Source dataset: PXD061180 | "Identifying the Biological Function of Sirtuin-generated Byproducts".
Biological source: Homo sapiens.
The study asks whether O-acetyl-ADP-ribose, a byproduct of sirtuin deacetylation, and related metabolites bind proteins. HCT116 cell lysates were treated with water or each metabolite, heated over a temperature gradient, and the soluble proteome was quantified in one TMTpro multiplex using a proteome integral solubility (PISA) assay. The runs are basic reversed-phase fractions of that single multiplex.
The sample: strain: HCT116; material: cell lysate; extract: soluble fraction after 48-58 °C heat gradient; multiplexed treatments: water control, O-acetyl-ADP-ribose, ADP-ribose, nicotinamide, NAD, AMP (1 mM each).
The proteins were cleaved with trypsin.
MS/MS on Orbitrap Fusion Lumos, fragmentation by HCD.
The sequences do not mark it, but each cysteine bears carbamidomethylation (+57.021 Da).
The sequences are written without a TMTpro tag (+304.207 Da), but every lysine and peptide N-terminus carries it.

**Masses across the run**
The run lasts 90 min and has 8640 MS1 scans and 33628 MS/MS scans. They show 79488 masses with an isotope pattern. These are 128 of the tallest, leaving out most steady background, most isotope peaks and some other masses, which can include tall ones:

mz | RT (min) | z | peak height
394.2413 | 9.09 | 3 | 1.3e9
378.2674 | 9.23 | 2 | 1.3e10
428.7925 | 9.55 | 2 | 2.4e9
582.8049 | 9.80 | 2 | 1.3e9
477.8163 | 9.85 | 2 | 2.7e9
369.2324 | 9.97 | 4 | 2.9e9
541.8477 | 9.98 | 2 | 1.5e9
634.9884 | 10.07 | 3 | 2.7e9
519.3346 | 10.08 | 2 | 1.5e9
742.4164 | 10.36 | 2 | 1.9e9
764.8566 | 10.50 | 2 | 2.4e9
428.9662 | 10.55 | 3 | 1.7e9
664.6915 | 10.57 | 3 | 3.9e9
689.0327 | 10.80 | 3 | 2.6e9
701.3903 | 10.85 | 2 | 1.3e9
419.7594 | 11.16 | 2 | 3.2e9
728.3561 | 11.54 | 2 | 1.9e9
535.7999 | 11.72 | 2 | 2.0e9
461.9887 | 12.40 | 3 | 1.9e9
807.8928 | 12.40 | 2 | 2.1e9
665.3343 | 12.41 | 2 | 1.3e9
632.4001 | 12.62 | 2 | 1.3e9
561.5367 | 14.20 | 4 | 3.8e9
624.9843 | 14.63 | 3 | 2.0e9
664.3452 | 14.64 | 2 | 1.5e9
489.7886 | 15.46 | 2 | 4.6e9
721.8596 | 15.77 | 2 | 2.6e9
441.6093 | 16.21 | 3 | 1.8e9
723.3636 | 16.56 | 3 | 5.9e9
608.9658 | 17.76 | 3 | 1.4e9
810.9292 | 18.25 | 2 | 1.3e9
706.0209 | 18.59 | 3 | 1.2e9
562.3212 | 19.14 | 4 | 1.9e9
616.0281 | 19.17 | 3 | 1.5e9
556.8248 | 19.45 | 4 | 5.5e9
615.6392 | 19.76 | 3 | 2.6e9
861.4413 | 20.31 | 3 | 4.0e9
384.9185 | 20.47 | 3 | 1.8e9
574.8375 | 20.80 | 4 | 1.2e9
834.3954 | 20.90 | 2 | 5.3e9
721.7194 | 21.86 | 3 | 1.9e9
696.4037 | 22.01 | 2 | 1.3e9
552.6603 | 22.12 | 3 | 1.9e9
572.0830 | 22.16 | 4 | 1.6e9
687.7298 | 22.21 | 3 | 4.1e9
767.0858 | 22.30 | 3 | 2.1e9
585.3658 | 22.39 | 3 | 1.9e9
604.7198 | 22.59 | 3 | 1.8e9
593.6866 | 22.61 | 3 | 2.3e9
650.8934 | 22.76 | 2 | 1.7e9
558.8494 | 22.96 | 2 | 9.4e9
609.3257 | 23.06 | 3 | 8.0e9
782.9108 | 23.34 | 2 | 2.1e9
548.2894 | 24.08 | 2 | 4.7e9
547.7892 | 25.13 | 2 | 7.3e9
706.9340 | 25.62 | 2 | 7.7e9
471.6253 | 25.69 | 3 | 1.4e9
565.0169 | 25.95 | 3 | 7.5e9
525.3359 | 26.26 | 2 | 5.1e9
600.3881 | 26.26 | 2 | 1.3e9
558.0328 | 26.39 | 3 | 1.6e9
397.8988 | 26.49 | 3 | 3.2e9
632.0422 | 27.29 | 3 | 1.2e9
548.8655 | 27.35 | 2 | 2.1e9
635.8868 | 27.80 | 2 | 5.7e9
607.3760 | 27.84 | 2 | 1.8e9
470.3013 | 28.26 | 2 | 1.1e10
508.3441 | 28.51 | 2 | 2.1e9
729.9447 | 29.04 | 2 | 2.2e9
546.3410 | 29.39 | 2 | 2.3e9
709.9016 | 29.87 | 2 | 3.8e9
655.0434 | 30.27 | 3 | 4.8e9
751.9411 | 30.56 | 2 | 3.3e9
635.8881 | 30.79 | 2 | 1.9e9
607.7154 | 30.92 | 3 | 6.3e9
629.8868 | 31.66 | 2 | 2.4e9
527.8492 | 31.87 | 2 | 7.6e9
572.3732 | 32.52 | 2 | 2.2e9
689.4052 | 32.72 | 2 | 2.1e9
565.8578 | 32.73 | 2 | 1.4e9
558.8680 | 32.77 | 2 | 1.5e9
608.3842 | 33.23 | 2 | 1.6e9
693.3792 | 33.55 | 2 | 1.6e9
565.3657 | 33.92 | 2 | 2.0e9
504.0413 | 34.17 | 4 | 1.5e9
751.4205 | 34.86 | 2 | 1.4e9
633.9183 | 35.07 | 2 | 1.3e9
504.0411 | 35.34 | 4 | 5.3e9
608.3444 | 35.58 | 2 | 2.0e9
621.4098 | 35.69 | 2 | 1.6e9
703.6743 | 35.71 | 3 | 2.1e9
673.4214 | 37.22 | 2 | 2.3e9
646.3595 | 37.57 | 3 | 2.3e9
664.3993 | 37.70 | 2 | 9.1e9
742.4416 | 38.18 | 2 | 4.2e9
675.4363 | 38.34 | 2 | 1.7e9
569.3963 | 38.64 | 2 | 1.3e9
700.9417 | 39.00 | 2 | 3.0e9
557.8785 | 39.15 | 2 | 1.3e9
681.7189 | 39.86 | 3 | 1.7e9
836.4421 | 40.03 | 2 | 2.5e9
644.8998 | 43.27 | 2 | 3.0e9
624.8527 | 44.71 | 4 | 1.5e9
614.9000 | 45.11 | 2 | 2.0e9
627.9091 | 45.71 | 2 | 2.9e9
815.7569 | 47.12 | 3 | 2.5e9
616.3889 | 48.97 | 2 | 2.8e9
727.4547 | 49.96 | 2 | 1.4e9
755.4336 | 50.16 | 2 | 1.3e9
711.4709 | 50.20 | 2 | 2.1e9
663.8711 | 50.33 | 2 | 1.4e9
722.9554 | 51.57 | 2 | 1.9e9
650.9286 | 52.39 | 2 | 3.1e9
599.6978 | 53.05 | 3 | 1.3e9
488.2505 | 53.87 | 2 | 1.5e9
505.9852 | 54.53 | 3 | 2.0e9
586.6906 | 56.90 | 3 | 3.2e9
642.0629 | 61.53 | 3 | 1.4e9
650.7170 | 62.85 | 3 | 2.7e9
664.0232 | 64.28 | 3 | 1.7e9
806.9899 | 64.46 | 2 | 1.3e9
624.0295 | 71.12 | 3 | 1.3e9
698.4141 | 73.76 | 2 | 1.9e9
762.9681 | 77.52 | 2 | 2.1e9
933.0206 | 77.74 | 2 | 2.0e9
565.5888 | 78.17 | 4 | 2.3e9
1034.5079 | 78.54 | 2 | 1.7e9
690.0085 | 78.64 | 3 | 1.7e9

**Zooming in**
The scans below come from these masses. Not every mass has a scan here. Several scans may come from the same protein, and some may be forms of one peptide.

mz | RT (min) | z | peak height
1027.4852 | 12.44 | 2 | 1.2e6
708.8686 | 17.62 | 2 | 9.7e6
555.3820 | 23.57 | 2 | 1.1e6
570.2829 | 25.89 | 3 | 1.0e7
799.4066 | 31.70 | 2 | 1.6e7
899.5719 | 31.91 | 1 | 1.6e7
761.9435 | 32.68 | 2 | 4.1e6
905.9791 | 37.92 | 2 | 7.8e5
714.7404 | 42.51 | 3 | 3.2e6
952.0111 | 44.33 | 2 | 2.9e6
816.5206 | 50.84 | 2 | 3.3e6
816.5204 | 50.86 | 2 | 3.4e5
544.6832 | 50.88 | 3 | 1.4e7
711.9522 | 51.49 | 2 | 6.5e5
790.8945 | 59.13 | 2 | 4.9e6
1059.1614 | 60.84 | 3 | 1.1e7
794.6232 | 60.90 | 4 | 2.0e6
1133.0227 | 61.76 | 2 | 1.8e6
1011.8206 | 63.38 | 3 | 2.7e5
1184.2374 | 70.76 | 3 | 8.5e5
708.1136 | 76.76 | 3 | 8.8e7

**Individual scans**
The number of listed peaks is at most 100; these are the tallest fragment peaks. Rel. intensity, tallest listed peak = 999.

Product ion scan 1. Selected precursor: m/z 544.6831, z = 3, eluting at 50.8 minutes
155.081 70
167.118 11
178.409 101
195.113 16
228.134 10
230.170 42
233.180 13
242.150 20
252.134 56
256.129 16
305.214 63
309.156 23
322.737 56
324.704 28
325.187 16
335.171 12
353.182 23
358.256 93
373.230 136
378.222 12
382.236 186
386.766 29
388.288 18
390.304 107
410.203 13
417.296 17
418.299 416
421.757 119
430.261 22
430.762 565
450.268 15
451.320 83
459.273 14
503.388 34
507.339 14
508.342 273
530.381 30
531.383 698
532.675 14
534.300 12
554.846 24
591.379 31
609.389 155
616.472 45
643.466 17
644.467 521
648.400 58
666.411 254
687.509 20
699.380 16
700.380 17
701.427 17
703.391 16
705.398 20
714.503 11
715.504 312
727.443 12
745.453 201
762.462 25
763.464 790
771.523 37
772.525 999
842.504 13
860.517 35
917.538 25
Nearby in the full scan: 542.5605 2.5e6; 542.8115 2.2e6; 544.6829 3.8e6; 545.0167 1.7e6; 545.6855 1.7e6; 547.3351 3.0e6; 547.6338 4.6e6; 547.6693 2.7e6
Sequence: IIIAGPPGTGK
Estimated confidence: 99%
Identified fragments:
451.320  y1
508.342  y2
609.389  y3
666.411  y4
763.464  y5
382.236  y5²⁺
860.517  y6
430.762  y6²⁺
917.538  y7
459.273  y7²⁺
418.299  b1
531.383  b2
644.467  b3
715.504  b4
772.525  b5
591.379  y3-H2O
648.400  y4-H2O
324.704  y4-H2O²⁺
745.453  y5-H2O
373.230  y5-H2O²⁺
842.504  y6-H2O
421.757  y6-H2O²⁺
450.268  y7-H2O²⁺
390.304  a1
503.388  a2
616.472  a3
687.509  a4
155.081  GP internal
167.118  PP-CO internal
195.113  PP internal
242.150  IAG internal
252.134  GPP internal
256.129  PGT internal
309.156  GPPG internal
353.182  PPGT internal
410.203  PPGTG internal
305.214  whole tag

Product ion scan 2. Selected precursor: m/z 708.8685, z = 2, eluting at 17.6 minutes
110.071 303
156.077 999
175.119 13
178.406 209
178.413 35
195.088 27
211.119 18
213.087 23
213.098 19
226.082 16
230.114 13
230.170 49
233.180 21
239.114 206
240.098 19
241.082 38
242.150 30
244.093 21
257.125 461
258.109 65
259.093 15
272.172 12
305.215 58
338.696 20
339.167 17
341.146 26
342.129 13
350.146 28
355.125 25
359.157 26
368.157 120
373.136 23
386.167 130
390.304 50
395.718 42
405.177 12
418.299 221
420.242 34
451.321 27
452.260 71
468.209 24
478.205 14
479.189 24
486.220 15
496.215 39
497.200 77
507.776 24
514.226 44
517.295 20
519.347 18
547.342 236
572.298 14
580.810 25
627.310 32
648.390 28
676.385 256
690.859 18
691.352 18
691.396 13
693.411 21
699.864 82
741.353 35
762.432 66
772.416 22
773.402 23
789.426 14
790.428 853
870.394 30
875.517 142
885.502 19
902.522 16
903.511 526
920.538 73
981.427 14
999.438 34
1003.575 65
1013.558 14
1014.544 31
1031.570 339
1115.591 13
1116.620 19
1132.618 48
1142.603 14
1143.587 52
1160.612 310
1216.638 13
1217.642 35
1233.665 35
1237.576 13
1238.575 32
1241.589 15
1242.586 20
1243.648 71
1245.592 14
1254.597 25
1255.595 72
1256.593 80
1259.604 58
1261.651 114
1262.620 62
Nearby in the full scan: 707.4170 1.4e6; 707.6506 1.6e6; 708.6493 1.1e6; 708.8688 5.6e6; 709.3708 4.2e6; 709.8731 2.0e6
Sequence: LEENLQETH
Estimated confidence: 99%
Identified fragments:
156.077  y1
257.125  y2
386.167  y3
514.226  y4
627.310  y5
741.353  y6
870.394  y7
999.438  y8
418.299  b1
547.342  b2
676.385  b3
790.428  b4
903.511  b5
1031.570  b6
1160.612  b7
1261.651  b8
239.114  y2-H2O
368.157  y3-H2O
496.215  y4-H2O
497.200  y4-NH3
981.427  y8-H2O
772.416  b4-H2O
773.402  b4-NH3
885.502  b5-H2O
1013.558  b6-H2O
1014.544  b6-NH3
1142.603  b7-H2O
1143.587  b7-NH3
1243.648  b8-H2O
390.304  a1
519.347  a2
648.390  a3
762.432  a4
875.517  a5
1003.575  a6
1132.618  a7
1233.665  a8
699.864  p-H2O²⁺
226.082  EN-H2O internal
230.114  QE-CO internal
240.098  QE-H2O internal
241.082  EE-H2O internal
242.150  LQ internal
244.093  EN internal
258.109  QE internal
259.093  EE internal
341.146  QET-H2O internal
355.125  EEN-H2O internal
359.157  QET internal
373.136  EEN internal
486.220  EENL internal
110.071  imm. H
305.215  whole tag

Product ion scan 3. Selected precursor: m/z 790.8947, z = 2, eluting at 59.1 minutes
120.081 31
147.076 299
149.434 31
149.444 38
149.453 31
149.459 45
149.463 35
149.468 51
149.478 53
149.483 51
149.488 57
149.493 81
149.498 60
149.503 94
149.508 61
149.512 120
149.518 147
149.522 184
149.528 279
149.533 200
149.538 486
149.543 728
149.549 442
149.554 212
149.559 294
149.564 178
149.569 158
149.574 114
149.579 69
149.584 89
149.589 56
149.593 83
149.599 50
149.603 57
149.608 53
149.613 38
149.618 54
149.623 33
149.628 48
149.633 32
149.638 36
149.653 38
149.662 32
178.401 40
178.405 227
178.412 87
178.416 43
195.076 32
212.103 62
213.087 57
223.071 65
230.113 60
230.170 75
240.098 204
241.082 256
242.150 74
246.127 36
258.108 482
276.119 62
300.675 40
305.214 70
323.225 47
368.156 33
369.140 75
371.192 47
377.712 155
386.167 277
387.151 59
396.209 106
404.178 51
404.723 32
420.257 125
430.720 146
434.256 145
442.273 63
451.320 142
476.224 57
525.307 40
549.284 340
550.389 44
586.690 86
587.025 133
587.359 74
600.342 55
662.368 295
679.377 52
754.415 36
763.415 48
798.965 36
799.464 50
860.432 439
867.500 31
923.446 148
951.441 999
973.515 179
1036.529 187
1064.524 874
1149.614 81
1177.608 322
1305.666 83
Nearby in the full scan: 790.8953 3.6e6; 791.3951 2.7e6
Sequence: EDLECLIQEQ
Estimated confidence: 99%
Identified fragments:
147.076  y1
276.119  y2
404.178  y3
434.256  b1
549.284  b2
662.368  b3
951.441  b5
1064.524  b6
1177.608  b7
1305.666  b8
258.108  y2-H2O
386.167  y3-H2O
387.151  y3-NH3
923.446  a5
1036.529  a6
1149.614  a7
371.192  IQE internal
305.214  whole tag

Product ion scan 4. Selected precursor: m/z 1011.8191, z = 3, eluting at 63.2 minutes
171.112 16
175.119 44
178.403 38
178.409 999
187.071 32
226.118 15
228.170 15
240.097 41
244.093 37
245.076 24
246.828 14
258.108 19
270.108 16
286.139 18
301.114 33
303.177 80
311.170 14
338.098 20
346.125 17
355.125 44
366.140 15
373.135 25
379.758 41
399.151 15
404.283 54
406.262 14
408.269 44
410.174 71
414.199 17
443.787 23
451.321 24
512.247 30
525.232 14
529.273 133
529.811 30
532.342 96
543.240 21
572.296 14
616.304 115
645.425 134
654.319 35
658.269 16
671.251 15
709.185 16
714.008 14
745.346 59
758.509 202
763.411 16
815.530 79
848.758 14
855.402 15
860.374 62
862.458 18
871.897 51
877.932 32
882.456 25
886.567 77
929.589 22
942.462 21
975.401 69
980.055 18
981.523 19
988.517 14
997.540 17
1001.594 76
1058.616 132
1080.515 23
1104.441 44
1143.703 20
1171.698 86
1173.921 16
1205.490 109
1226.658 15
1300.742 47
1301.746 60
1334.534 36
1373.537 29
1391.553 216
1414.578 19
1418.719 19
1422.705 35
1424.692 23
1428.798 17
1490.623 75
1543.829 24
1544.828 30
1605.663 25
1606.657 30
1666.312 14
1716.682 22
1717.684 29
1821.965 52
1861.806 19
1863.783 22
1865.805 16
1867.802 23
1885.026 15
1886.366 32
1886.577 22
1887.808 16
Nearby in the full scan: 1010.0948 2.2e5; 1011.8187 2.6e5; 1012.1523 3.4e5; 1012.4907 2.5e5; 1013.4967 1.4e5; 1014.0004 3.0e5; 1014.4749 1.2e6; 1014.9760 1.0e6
Sequence: VQLLGADGLEQDVGETEDDESPEQR
Estimated confidence: 99%
Identified fragments:
175.119  y1
303.177  y2
529.273  y4
616.304  y5
745.346  y6
860.374  y7
975.401  y8
1104.441  y9
1205.490  y10
1334.534  y11
1391.553  y12
1490.623  y13
1605.663  y14
404.283  b1
532.342  b2
645.425  b3
758.509  b4
815.530  b5
886.567  b6
1001.594  b7
1058.616  b8
1171.698  b9
1300.742  b10
1428.798  b11
1543.829  b12
512.247  y4-NH3
1373.537  y12-H2O
1716.682  y15-NH3
1143.703  a9
171.112  LG internal
187.071  AD internal
240.097  EQ-H2O internal
244.093  QD internal
245.076  ED internal
258.108  EQ internal
286.139  DGL internal
301.114  GADG internal
346.125  TED internal
355.125  EQD-H2O internal
373.135  EQD internal
1301.746  b10 M+1
1544.828  b12 M+1
1606.657  y14 M+1
1717.684  y15-NH3 M+1

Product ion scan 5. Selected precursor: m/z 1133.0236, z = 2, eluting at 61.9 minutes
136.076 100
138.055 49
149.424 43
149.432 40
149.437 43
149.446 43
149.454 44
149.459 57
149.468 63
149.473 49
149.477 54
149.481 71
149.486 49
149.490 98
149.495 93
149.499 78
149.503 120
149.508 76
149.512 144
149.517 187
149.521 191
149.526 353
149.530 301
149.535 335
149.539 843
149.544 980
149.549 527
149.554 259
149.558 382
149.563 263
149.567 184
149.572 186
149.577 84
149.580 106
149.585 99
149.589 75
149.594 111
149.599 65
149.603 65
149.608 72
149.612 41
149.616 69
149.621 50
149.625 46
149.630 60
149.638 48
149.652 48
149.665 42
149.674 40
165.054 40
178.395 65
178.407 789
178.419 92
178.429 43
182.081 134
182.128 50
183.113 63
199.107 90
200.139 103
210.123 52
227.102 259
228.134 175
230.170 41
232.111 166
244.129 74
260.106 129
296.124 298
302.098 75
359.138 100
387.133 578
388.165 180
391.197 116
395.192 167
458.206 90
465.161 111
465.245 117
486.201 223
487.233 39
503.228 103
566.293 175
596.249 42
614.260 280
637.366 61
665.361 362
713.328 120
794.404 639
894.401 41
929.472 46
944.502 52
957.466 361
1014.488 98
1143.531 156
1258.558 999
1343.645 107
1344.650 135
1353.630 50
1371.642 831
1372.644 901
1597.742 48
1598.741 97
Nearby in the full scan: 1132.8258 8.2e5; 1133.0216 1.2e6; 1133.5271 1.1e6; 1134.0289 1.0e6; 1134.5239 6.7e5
Sequence: CTVEYGEDLPECVQVY
Estimated confidence: 99%
Identified fragments:
182.081  y1
894.401  y7
465.245  b1
566.293  b2
665.361  b3
794.404  b4
957.466  b5
1014.488  b6
1143.531  b7
1258.558  b8
1371.642  b9
1597.742  b11
391.197  y3-H2O
1353.630  b9-H2O
637.366  a3
929.472  a5
1343.645  a9
302.098  GED internal
387.133  PEC internal
388.165  CVQ internal
465.161  YGED internal
486.201  PECV internal
487.233  CVQV internal
614.260  PECVQ internal
713.328  PECVQV internal
136.076  imm. Y
1344.650  a9 M+1
1372.644  b9 M+1

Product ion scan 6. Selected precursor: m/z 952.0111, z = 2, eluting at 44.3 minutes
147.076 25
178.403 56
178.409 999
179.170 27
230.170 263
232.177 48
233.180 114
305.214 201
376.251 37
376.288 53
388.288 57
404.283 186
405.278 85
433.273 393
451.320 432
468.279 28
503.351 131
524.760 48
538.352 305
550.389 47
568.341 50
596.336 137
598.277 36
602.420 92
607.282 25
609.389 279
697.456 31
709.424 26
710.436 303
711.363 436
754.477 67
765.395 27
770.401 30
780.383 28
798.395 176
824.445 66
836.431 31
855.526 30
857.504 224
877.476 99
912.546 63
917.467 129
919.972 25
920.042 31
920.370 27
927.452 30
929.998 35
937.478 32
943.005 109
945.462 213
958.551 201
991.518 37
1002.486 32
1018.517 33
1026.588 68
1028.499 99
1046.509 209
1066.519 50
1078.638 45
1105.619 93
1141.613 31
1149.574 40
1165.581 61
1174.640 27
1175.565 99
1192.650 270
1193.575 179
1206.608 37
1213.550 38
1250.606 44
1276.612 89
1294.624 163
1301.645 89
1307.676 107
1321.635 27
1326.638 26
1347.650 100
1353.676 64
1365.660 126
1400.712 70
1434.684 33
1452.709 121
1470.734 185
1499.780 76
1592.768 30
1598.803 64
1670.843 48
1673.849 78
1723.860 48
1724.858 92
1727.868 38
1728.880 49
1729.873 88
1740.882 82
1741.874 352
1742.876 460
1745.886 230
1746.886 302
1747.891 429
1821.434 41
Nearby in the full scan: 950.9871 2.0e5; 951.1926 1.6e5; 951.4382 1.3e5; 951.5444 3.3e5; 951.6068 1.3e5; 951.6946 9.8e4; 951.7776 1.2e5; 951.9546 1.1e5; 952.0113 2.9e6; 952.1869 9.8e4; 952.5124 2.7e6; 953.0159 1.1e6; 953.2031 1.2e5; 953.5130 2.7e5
Sequence: QYDSFTFTASK
Estimated confidence: 99%
Identified fragments:
451.320  y1
538.352  y2
609.389  y3
710.436  y4
857.504  y5
958.551  y6
1105.619  y7
1192.650  y8
1307.676  y9
1470.734  y10
433.273  b1
596.336  b2
711.363  b3
798.395  b4
945.462  b5
1046.509  b6
1193.575  b7
1294.624  b8
1365.660  b9
1174.640  y8-H2O
780.383  b4-H2O
927.452  b5-H2O
1028.499  b6-H2O
1175.565  b7-H2O
1276.612  b8-H2O
1347.650  b9-H2O
1434.684  b10-H2O
405.278  a1
568.341  a2
770.401  a4
917.467  a5
1018.517  a6
1165.581  a7
943.005  p-H2O²⁺
305.214  whole tag

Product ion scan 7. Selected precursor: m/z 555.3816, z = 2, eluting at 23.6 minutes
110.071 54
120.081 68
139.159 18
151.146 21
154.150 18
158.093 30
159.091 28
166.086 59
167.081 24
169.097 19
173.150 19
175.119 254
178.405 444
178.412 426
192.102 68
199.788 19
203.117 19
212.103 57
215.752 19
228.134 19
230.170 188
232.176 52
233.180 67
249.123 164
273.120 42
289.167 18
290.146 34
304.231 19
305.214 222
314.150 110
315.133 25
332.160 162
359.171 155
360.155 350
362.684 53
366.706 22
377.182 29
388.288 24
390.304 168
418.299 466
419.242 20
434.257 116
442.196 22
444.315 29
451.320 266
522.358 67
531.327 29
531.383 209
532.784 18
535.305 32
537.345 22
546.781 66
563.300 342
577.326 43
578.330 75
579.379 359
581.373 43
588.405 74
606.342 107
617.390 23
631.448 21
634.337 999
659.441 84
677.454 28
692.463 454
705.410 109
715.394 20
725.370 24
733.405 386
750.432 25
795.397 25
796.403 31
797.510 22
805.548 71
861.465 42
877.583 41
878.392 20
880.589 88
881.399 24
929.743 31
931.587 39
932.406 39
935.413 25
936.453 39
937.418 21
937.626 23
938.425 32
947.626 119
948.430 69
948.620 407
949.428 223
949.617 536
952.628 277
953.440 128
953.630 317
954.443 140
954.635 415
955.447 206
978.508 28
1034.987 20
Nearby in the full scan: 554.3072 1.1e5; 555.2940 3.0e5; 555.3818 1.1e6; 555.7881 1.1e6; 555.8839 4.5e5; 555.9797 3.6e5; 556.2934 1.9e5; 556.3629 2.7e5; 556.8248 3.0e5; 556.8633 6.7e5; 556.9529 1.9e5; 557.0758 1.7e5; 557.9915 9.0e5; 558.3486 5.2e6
Sequence: not identified

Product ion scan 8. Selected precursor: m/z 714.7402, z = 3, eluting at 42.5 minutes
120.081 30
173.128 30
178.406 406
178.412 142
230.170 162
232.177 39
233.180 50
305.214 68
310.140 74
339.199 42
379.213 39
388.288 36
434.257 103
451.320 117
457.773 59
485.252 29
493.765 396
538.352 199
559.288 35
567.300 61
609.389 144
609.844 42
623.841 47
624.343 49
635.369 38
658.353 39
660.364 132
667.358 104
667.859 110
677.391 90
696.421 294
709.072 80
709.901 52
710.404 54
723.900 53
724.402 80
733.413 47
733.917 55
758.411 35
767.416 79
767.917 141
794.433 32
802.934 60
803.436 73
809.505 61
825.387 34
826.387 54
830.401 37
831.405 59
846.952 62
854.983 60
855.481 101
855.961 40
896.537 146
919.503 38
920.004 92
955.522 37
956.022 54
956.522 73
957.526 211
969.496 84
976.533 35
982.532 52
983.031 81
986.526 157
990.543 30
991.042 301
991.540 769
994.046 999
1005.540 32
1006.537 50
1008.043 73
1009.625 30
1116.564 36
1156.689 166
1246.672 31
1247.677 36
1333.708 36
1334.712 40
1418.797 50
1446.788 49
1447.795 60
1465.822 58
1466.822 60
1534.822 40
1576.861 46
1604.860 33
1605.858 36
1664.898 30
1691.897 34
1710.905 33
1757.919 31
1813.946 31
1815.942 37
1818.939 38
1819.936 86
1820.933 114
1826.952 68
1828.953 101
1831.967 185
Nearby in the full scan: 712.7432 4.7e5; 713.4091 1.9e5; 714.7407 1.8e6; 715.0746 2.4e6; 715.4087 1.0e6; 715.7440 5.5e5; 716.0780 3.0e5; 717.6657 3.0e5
Sequence: ESRPPDFISISASK
Estimated confidence: 99%
Identified fragments:
451.320  y1
538.352  y2
609.389  y3
696.421  y4
809.505  y5
896.537  y6
1009.625  y7
1156.689  y8
1465.822  y11
733.413  y11²⁺
854.983  y13²⁺
434.257  b1
677.391  b3
339.199  b3²⁺
986.526  b6
493.765  b6²⁺
567.300  b7²⁺
1246.672  b8
623.841  b8²⁺
1333.708  b9
667.358  b9²⁺
1446.788  b10
723.900  b10²⁺
767.416  b11²⁺
1604.860  b12
802.934  b12²⁺
1691.897  b13
660.364  b3-NH3
379.213  b4-NH3²⁺
969.496  b6-NH3
485.252  b6-NH3²⁺
1116.564  b7-NH3
658.353  b9-H2O²⁺
758.411  b11-H2O²⁺
1418.797  a10
1576.861  a12
310.140  PPD internal
120.081  imm. F
305.214  whole tag
624.343  b8²⁺ M+1
667.859  b9²⁺ M+1
724.402  b10²⁺ M+1
733.917  y11²⁺ M+1
767.917  b11²⁺ M+1
803.436  b12²⁺ M+1
855.481  y13²⁺ M+1
1247.677  b8 M+1
1334.712  b9 M+1
1447.795  b10 M+1
1466.822  y11 M+1
1605.858  b12 M+1

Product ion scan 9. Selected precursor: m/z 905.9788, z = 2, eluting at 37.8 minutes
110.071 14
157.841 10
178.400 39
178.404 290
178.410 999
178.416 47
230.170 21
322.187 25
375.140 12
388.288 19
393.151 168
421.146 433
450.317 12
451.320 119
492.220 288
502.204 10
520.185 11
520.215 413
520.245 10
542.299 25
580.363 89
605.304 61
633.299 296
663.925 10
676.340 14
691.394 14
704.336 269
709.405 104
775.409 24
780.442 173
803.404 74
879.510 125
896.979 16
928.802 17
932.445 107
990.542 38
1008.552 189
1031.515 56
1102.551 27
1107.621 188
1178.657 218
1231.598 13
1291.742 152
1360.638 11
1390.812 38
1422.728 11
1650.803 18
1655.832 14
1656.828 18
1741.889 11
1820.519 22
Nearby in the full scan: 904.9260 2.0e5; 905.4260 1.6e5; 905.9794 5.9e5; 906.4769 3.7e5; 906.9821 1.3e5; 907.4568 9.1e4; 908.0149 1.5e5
Sequence: M(ox)HDVEDELAK
Estimated confidence: 60%
Identified fragments:
451.320  y1
879.510  y5
1008.552  y6
1107.621  y7
704.336  b3
803.404  b4
932.445  b5
1360.638  b9
990.542  y6-H2O
676.340  a3
775.409  a4
896.979  p-H2O²⁺
110.071  imm. H

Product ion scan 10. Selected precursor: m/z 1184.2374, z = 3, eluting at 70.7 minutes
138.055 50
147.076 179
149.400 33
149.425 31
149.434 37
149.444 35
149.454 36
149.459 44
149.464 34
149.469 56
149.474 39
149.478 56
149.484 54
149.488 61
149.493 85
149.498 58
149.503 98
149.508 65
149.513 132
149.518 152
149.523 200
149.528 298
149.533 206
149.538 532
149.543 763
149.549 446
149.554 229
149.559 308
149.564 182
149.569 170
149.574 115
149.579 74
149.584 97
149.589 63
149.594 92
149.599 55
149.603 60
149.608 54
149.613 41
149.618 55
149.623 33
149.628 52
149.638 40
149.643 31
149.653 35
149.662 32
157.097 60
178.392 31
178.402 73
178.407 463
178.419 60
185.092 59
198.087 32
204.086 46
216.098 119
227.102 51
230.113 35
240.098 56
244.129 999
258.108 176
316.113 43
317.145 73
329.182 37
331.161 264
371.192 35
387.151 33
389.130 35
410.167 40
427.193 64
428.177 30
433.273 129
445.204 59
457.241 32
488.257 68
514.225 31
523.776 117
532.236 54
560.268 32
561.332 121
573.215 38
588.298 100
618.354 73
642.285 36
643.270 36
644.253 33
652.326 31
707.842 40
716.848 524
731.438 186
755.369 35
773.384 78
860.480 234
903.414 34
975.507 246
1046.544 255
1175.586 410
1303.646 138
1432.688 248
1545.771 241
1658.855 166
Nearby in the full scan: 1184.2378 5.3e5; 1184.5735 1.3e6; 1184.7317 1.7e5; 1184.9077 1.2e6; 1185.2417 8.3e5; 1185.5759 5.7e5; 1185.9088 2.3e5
Sequence: QQGLEDAEQELLSDDASSVSQIQSQTQSPQ
Estimated confidence: 99%
Identified fragments:
147.076  y1
244.129  y2
331.161  y3
560.268  y5
903.414  y8
433.273  b1
561.332  b2
618.354  b3
731.438  b4
860.480  b5
975.507  b6
1046.544  b7
1175.586  b8
1303.646  b9
1432.688  b10
1545.771  b11
1658.855  b12
227.102  y2-NH3
316.113  EDA internal
317.145  SQT internal
329.182  SQI internal
371.192  QEL internal
387.151  EQE internal
389.130  SDDA internal
445.204  QSQT internal
457.241  SQIQ internal

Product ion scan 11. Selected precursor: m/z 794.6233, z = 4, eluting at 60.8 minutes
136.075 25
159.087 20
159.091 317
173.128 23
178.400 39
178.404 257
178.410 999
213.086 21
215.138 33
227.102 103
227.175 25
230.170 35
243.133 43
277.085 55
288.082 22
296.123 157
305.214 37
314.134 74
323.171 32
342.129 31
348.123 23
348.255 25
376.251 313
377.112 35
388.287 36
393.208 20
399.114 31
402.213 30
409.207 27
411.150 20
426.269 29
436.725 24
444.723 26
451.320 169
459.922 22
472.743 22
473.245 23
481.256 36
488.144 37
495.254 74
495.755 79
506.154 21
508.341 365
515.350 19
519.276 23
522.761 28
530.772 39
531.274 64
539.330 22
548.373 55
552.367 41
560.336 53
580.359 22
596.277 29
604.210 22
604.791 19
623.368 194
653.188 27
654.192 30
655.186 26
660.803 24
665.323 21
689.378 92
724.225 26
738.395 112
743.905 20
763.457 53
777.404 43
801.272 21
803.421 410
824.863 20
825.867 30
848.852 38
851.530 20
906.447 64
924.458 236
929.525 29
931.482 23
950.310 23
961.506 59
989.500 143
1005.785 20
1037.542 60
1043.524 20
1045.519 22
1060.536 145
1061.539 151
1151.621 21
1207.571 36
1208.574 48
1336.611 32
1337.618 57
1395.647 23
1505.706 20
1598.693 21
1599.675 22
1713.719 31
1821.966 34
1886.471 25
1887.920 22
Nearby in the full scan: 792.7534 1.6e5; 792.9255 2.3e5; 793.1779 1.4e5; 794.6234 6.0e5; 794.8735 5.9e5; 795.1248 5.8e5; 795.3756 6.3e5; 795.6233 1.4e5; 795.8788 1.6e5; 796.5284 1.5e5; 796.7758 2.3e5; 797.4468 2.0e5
Sequence: APSENWAM(ox)EGGM(ox)DPESLLEGDDGK
Estimated confidence: 99%
Identified fragments:
451.320  y1
508.341  y2
623.368  y3
738.395  y4
924.458  y6
1037.542  y7
519.276  y7²⁺
376.251  b1
560.336  b3
689.378  b4
803.421  b5
989.500  b6
1060.536  b7
1207.571  b8
1336.611  b9
777.404  y5-H2O
906.447  y6-H2O
348.255  a1
961.506  a6
213.086  DP internal
215.138  LE-CO internal
227.102  PE internal
227.175  LL internal
243.133  LE internal
277.085  M(ox)E internal
288.082  GDD internal
296.123  PSE-H2O internal
314.134  PSE internal
342.129  DPE internal
348.123  AM(ox)E internal
377.112  GGM(ox)D internal
159.091  imm. W
305.214  whole tag
1061.539  b7 M+1
1208.574  b8 M+1

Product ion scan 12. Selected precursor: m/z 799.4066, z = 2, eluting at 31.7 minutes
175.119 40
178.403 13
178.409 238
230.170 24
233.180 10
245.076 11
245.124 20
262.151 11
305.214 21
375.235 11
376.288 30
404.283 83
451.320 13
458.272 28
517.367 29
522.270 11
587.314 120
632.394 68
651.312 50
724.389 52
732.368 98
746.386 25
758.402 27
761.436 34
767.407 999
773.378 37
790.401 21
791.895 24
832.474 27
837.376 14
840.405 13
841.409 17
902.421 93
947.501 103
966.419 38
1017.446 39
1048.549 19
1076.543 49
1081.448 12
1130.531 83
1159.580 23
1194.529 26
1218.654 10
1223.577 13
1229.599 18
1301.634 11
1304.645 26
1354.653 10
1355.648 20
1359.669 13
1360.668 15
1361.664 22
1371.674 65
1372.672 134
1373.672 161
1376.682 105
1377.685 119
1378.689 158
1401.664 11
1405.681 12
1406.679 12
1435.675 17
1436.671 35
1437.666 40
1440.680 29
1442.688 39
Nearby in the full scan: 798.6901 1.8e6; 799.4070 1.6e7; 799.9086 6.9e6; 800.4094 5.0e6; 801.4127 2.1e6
Sequence: none found

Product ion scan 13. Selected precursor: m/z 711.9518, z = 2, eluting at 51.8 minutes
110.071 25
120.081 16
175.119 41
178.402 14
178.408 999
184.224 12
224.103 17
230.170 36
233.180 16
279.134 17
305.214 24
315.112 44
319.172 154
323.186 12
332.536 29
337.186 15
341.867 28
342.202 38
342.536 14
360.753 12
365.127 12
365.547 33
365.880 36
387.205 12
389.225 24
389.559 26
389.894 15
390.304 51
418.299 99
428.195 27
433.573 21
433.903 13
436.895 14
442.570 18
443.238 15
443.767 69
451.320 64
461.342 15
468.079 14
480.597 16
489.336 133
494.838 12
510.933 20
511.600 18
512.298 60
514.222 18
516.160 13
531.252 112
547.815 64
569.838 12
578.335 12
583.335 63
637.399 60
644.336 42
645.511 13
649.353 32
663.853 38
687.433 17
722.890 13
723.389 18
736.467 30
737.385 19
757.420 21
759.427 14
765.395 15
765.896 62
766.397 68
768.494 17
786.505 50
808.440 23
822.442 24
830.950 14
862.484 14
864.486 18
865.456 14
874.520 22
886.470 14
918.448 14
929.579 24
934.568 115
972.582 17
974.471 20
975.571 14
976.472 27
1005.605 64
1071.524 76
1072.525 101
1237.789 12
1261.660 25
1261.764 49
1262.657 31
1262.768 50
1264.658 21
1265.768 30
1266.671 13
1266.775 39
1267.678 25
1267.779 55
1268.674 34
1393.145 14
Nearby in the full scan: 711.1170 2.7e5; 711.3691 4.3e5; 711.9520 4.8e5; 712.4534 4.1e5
Sequence: IAPTVWK
Estimated confidence: 95%
Identified fragments:
451.320  y1
637.399  y2
736.467  y3
934.568  y5
1005.605  y6
418.299  b1
489.336  b2
687.433  b4
786.505  b5
972.582  b6
768.494  b5-H2O
390.304  a1
461.342  a2
305.214  whole tag

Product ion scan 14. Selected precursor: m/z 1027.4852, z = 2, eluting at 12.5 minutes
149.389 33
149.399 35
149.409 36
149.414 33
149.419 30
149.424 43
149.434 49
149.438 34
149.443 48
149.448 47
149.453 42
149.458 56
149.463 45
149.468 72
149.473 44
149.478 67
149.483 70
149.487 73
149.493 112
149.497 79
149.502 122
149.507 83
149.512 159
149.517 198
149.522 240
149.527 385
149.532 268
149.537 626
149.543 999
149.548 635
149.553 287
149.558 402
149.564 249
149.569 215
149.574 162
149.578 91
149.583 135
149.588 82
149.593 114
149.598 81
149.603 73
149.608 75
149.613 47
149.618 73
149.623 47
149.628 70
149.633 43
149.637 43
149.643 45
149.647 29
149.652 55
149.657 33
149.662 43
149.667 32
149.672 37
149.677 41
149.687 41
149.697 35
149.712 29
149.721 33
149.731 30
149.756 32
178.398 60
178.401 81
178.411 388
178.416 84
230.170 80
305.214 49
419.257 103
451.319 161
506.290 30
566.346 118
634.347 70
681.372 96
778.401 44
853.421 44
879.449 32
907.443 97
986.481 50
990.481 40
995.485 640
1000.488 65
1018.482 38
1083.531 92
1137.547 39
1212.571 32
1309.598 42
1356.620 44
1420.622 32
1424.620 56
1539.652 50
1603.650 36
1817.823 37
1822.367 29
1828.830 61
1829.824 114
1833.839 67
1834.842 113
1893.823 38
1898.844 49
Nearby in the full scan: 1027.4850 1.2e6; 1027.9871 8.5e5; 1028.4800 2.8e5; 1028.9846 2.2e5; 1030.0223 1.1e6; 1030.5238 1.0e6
Sequence: NSQGSEM(ox)FGDDDK
Estimated confidence: 90%
Identified fragments:
451.319  y1
566.346  y2
681.372  y3
853.421  y5
1000.488  y6
1420.622  y10
419.257  b1
506.290  b2
634.347  b3
778.401  b5
907.443  b6
1603.650  b12
1083.531  y7-CH4SO
1212.571  y8-CH4SO
1356.620  y10-CH4SO
990.481  b7-CH4SO
1137.547  b8-CH4SO
1309.598  b10-CH4SO
1424.620  b11-CH4SO
1539.652  b12-CH4SO
879.449  a6
995.485  p-CH4SO²⁺
1018.482  p-H2O²⁺
305.214  whole tag

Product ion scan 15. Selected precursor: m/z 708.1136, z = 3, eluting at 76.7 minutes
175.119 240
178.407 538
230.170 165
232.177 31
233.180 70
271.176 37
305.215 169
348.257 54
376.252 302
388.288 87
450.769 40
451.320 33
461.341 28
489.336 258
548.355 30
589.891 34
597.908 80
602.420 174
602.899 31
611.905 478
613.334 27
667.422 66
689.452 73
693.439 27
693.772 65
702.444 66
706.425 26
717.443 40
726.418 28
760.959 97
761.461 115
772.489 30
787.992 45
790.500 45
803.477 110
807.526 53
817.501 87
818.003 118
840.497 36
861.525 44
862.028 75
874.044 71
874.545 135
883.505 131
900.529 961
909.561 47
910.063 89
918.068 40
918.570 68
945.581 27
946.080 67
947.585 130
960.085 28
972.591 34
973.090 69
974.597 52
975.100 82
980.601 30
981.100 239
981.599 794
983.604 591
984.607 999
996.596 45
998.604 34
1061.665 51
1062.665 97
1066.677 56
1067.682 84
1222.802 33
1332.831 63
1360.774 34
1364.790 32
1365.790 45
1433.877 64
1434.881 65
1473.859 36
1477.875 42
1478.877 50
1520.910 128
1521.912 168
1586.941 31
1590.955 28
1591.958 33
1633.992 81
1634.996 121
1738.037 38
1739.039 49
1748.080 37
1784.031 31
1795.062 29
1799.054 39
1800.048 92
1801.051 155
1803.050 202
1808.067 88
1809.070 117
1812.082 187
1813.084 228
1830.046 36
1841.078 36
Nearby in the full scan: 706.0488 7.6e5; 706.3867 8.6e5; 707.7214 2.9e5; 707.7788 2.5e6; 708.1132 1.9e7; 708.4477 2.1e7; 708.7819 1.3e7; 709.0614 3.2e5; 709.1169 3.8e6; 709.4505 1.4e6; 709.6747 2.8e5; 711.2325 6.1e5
Sequence: AILSTKPPGTFLLR
Estimated confidence: 99%
Identified fragments:
175.119  y1
548.355  y4
706.425  y6
803.477  y7
900.529  y8
450.769  y8²⁺
1332.831  y9
1433.877  y10
717.443  y10²⁺
1520.910  y11
760.959  y11²⁺
1633.992  y12
817.501  y12²⁺
874.044  y13²⁺
376.252  b1
489.336  b2
602.420  b3
689.452  b4
790.500  b5
1222.802  b6
611.905  b6²⁺
787.992  b10²⁺
861.525  b11²⁺
918.068  b12²⁺
271.176  y2-NH3
883.505  y8-NH3
772.489  b5-H2O
602.899  b6-H2O²⁺
909.561  b12-NH3²⁺
348.257  a1
461.341  a2
702.444  p-NH3³⁺
1061.665  p²⁺
613.334  PPGTFL internal
305.215  whole tag
761.461  y11²⁺ M+1
818.003  y12²⁺ M+1
862.028  b11²⁺ M+1
874.545  y13²⁺ M+1
910.063  b12-NH3²⁺ M+1
918.570  b12²⁺ M+1
1434.881  y10 M+1
1521.912  y11 M+1
1634.996  y12 M+1

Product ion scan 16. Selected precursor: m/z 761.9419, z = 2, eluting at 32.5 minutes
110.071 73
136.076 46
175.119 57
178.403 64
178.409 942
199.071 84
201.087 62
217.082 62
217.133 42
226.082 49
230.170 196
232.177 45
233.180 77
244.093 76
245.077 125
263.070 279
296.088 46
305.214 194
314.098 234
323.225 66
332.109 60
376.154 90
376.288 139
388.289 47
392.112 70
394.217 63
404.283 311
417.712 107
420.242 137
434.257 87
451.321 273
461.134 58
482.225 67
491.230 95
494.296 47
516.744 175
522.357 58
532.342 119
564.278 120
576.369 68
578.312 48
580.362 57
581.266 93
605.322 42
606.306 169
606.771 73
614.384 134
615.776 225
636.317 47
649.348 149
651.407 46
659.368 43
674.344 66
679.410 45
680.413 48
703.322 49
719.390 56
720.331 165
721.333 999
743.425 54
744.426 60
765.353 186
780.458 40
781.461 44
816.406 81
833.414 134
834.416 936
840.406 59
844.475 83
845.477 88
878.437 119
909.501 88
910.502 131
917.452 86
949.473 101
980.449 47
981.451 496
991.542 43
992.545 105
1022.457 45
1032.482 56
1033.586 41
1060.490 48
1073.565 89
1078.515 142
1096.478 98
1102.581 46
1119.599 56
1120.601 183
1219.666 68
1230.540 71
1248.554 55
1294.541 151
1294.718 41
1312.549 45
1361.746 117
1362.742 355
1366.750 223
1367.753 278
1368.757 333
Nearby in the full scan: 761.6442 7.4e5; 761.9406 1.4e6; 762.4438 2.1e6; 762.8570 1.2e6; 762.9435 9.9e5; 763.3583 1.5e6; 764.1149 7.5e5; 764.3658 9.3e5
Sequence: VQFTEYK
Estimated confidence: 90%
Identified fragments:
451.321  y1
614.384  y2
743.425  y3
844.475  y4
991.542  y5
1119.599  y6
404.283  b1
532.342  b2
679.410  b3
780.458  b4
909.501  b5
1102.581  y6-NH3
376.288  a1
136.076  imm. Y
305.214  whole tag
845.477  y4 M+1

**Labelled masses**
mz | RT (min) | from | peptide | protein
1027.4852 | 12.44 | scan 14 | NSQGSEM(ox)FGDDDK | DSP
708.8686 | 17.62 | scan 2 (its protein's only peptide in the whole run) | LEENLQETH | SLC35F2 (rests on one peptide)
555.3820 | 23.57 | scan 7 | unassigned | -
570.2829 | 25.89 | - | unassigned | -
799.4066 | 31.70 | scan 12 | unassigned | -
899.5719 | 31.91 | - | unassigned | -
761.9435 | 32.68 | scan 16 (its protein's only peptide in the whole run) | VQFTEYK | TNFSF4 (rests on one peptide)
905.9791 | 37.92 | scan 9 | M(ox)HDVEDELAK (uncertain) | ADD3, if the peptide is right
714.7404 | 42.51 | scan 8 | ESRPPDFISISASK | BBX
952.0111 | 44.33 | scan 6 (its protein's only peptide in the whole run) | QYDSFTFTASK | TMED7 (or a close relative) (rests on one peptide)
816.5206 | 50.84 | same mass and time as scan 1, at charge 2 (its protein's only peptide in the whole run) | IIIAGPPGTGK | RFC2 (rests on one peptide)
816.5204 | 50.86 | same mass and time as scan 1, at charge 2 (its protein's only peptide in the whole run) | IIIAGPPGTGK | RFC2 (rests on one peptide)
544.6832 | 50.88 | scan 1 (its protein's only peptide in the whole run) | IIIAGPPGTGK | RFC2 (rests on one peptide)
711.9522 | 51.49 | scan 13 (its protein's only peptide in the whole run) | IAPTVWK | QSOX1 (rests on one peptide)
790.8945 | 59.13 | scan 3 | EDLECLIQEQ | ADD3
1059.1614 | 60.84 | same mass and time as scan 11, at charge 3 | APSENWAM(ox)EGGM(ox)DPESLLEGDDGK | DNMT1
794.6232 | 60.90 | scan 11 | APSENWAM(ox)EGGM(ox)DPESLLEGDDGK | DNMT1
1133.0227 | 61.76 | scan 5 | CTVEYGEDLPECVQVY | DNMT1
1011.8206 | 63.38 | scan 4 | VQLLGADGLEQDVGETEDDESPEQR | BBX
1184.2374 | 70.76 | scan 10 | QQGLEDAEQELLSDDASSVSQIQSQTQSPQ | ADD3
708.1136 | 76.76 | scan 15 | AILSTKPPGTFLLR | STAT3

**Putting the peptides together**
- Scans 3 and 10: 2 peptides of Gamma-adducin (ADD3, Q9UEY8). These scans cover residues 69-78 and 573-602 of its 706 residues. Scan 9 may belong here too.
- Scans 4 and 8: 2 peptides of HMG box transcription factor BBX (BBX, Q8WY36). These scans cover residues 55-79 and 549-562 of its 941 residues.
- Scans 5 and 11: 2 peptides of DNA (cytosine-5)-methyltransferase 1 (DNMT1, P26358). These scans cover residues 838-861 and 1060-1075 of its 1616 residues.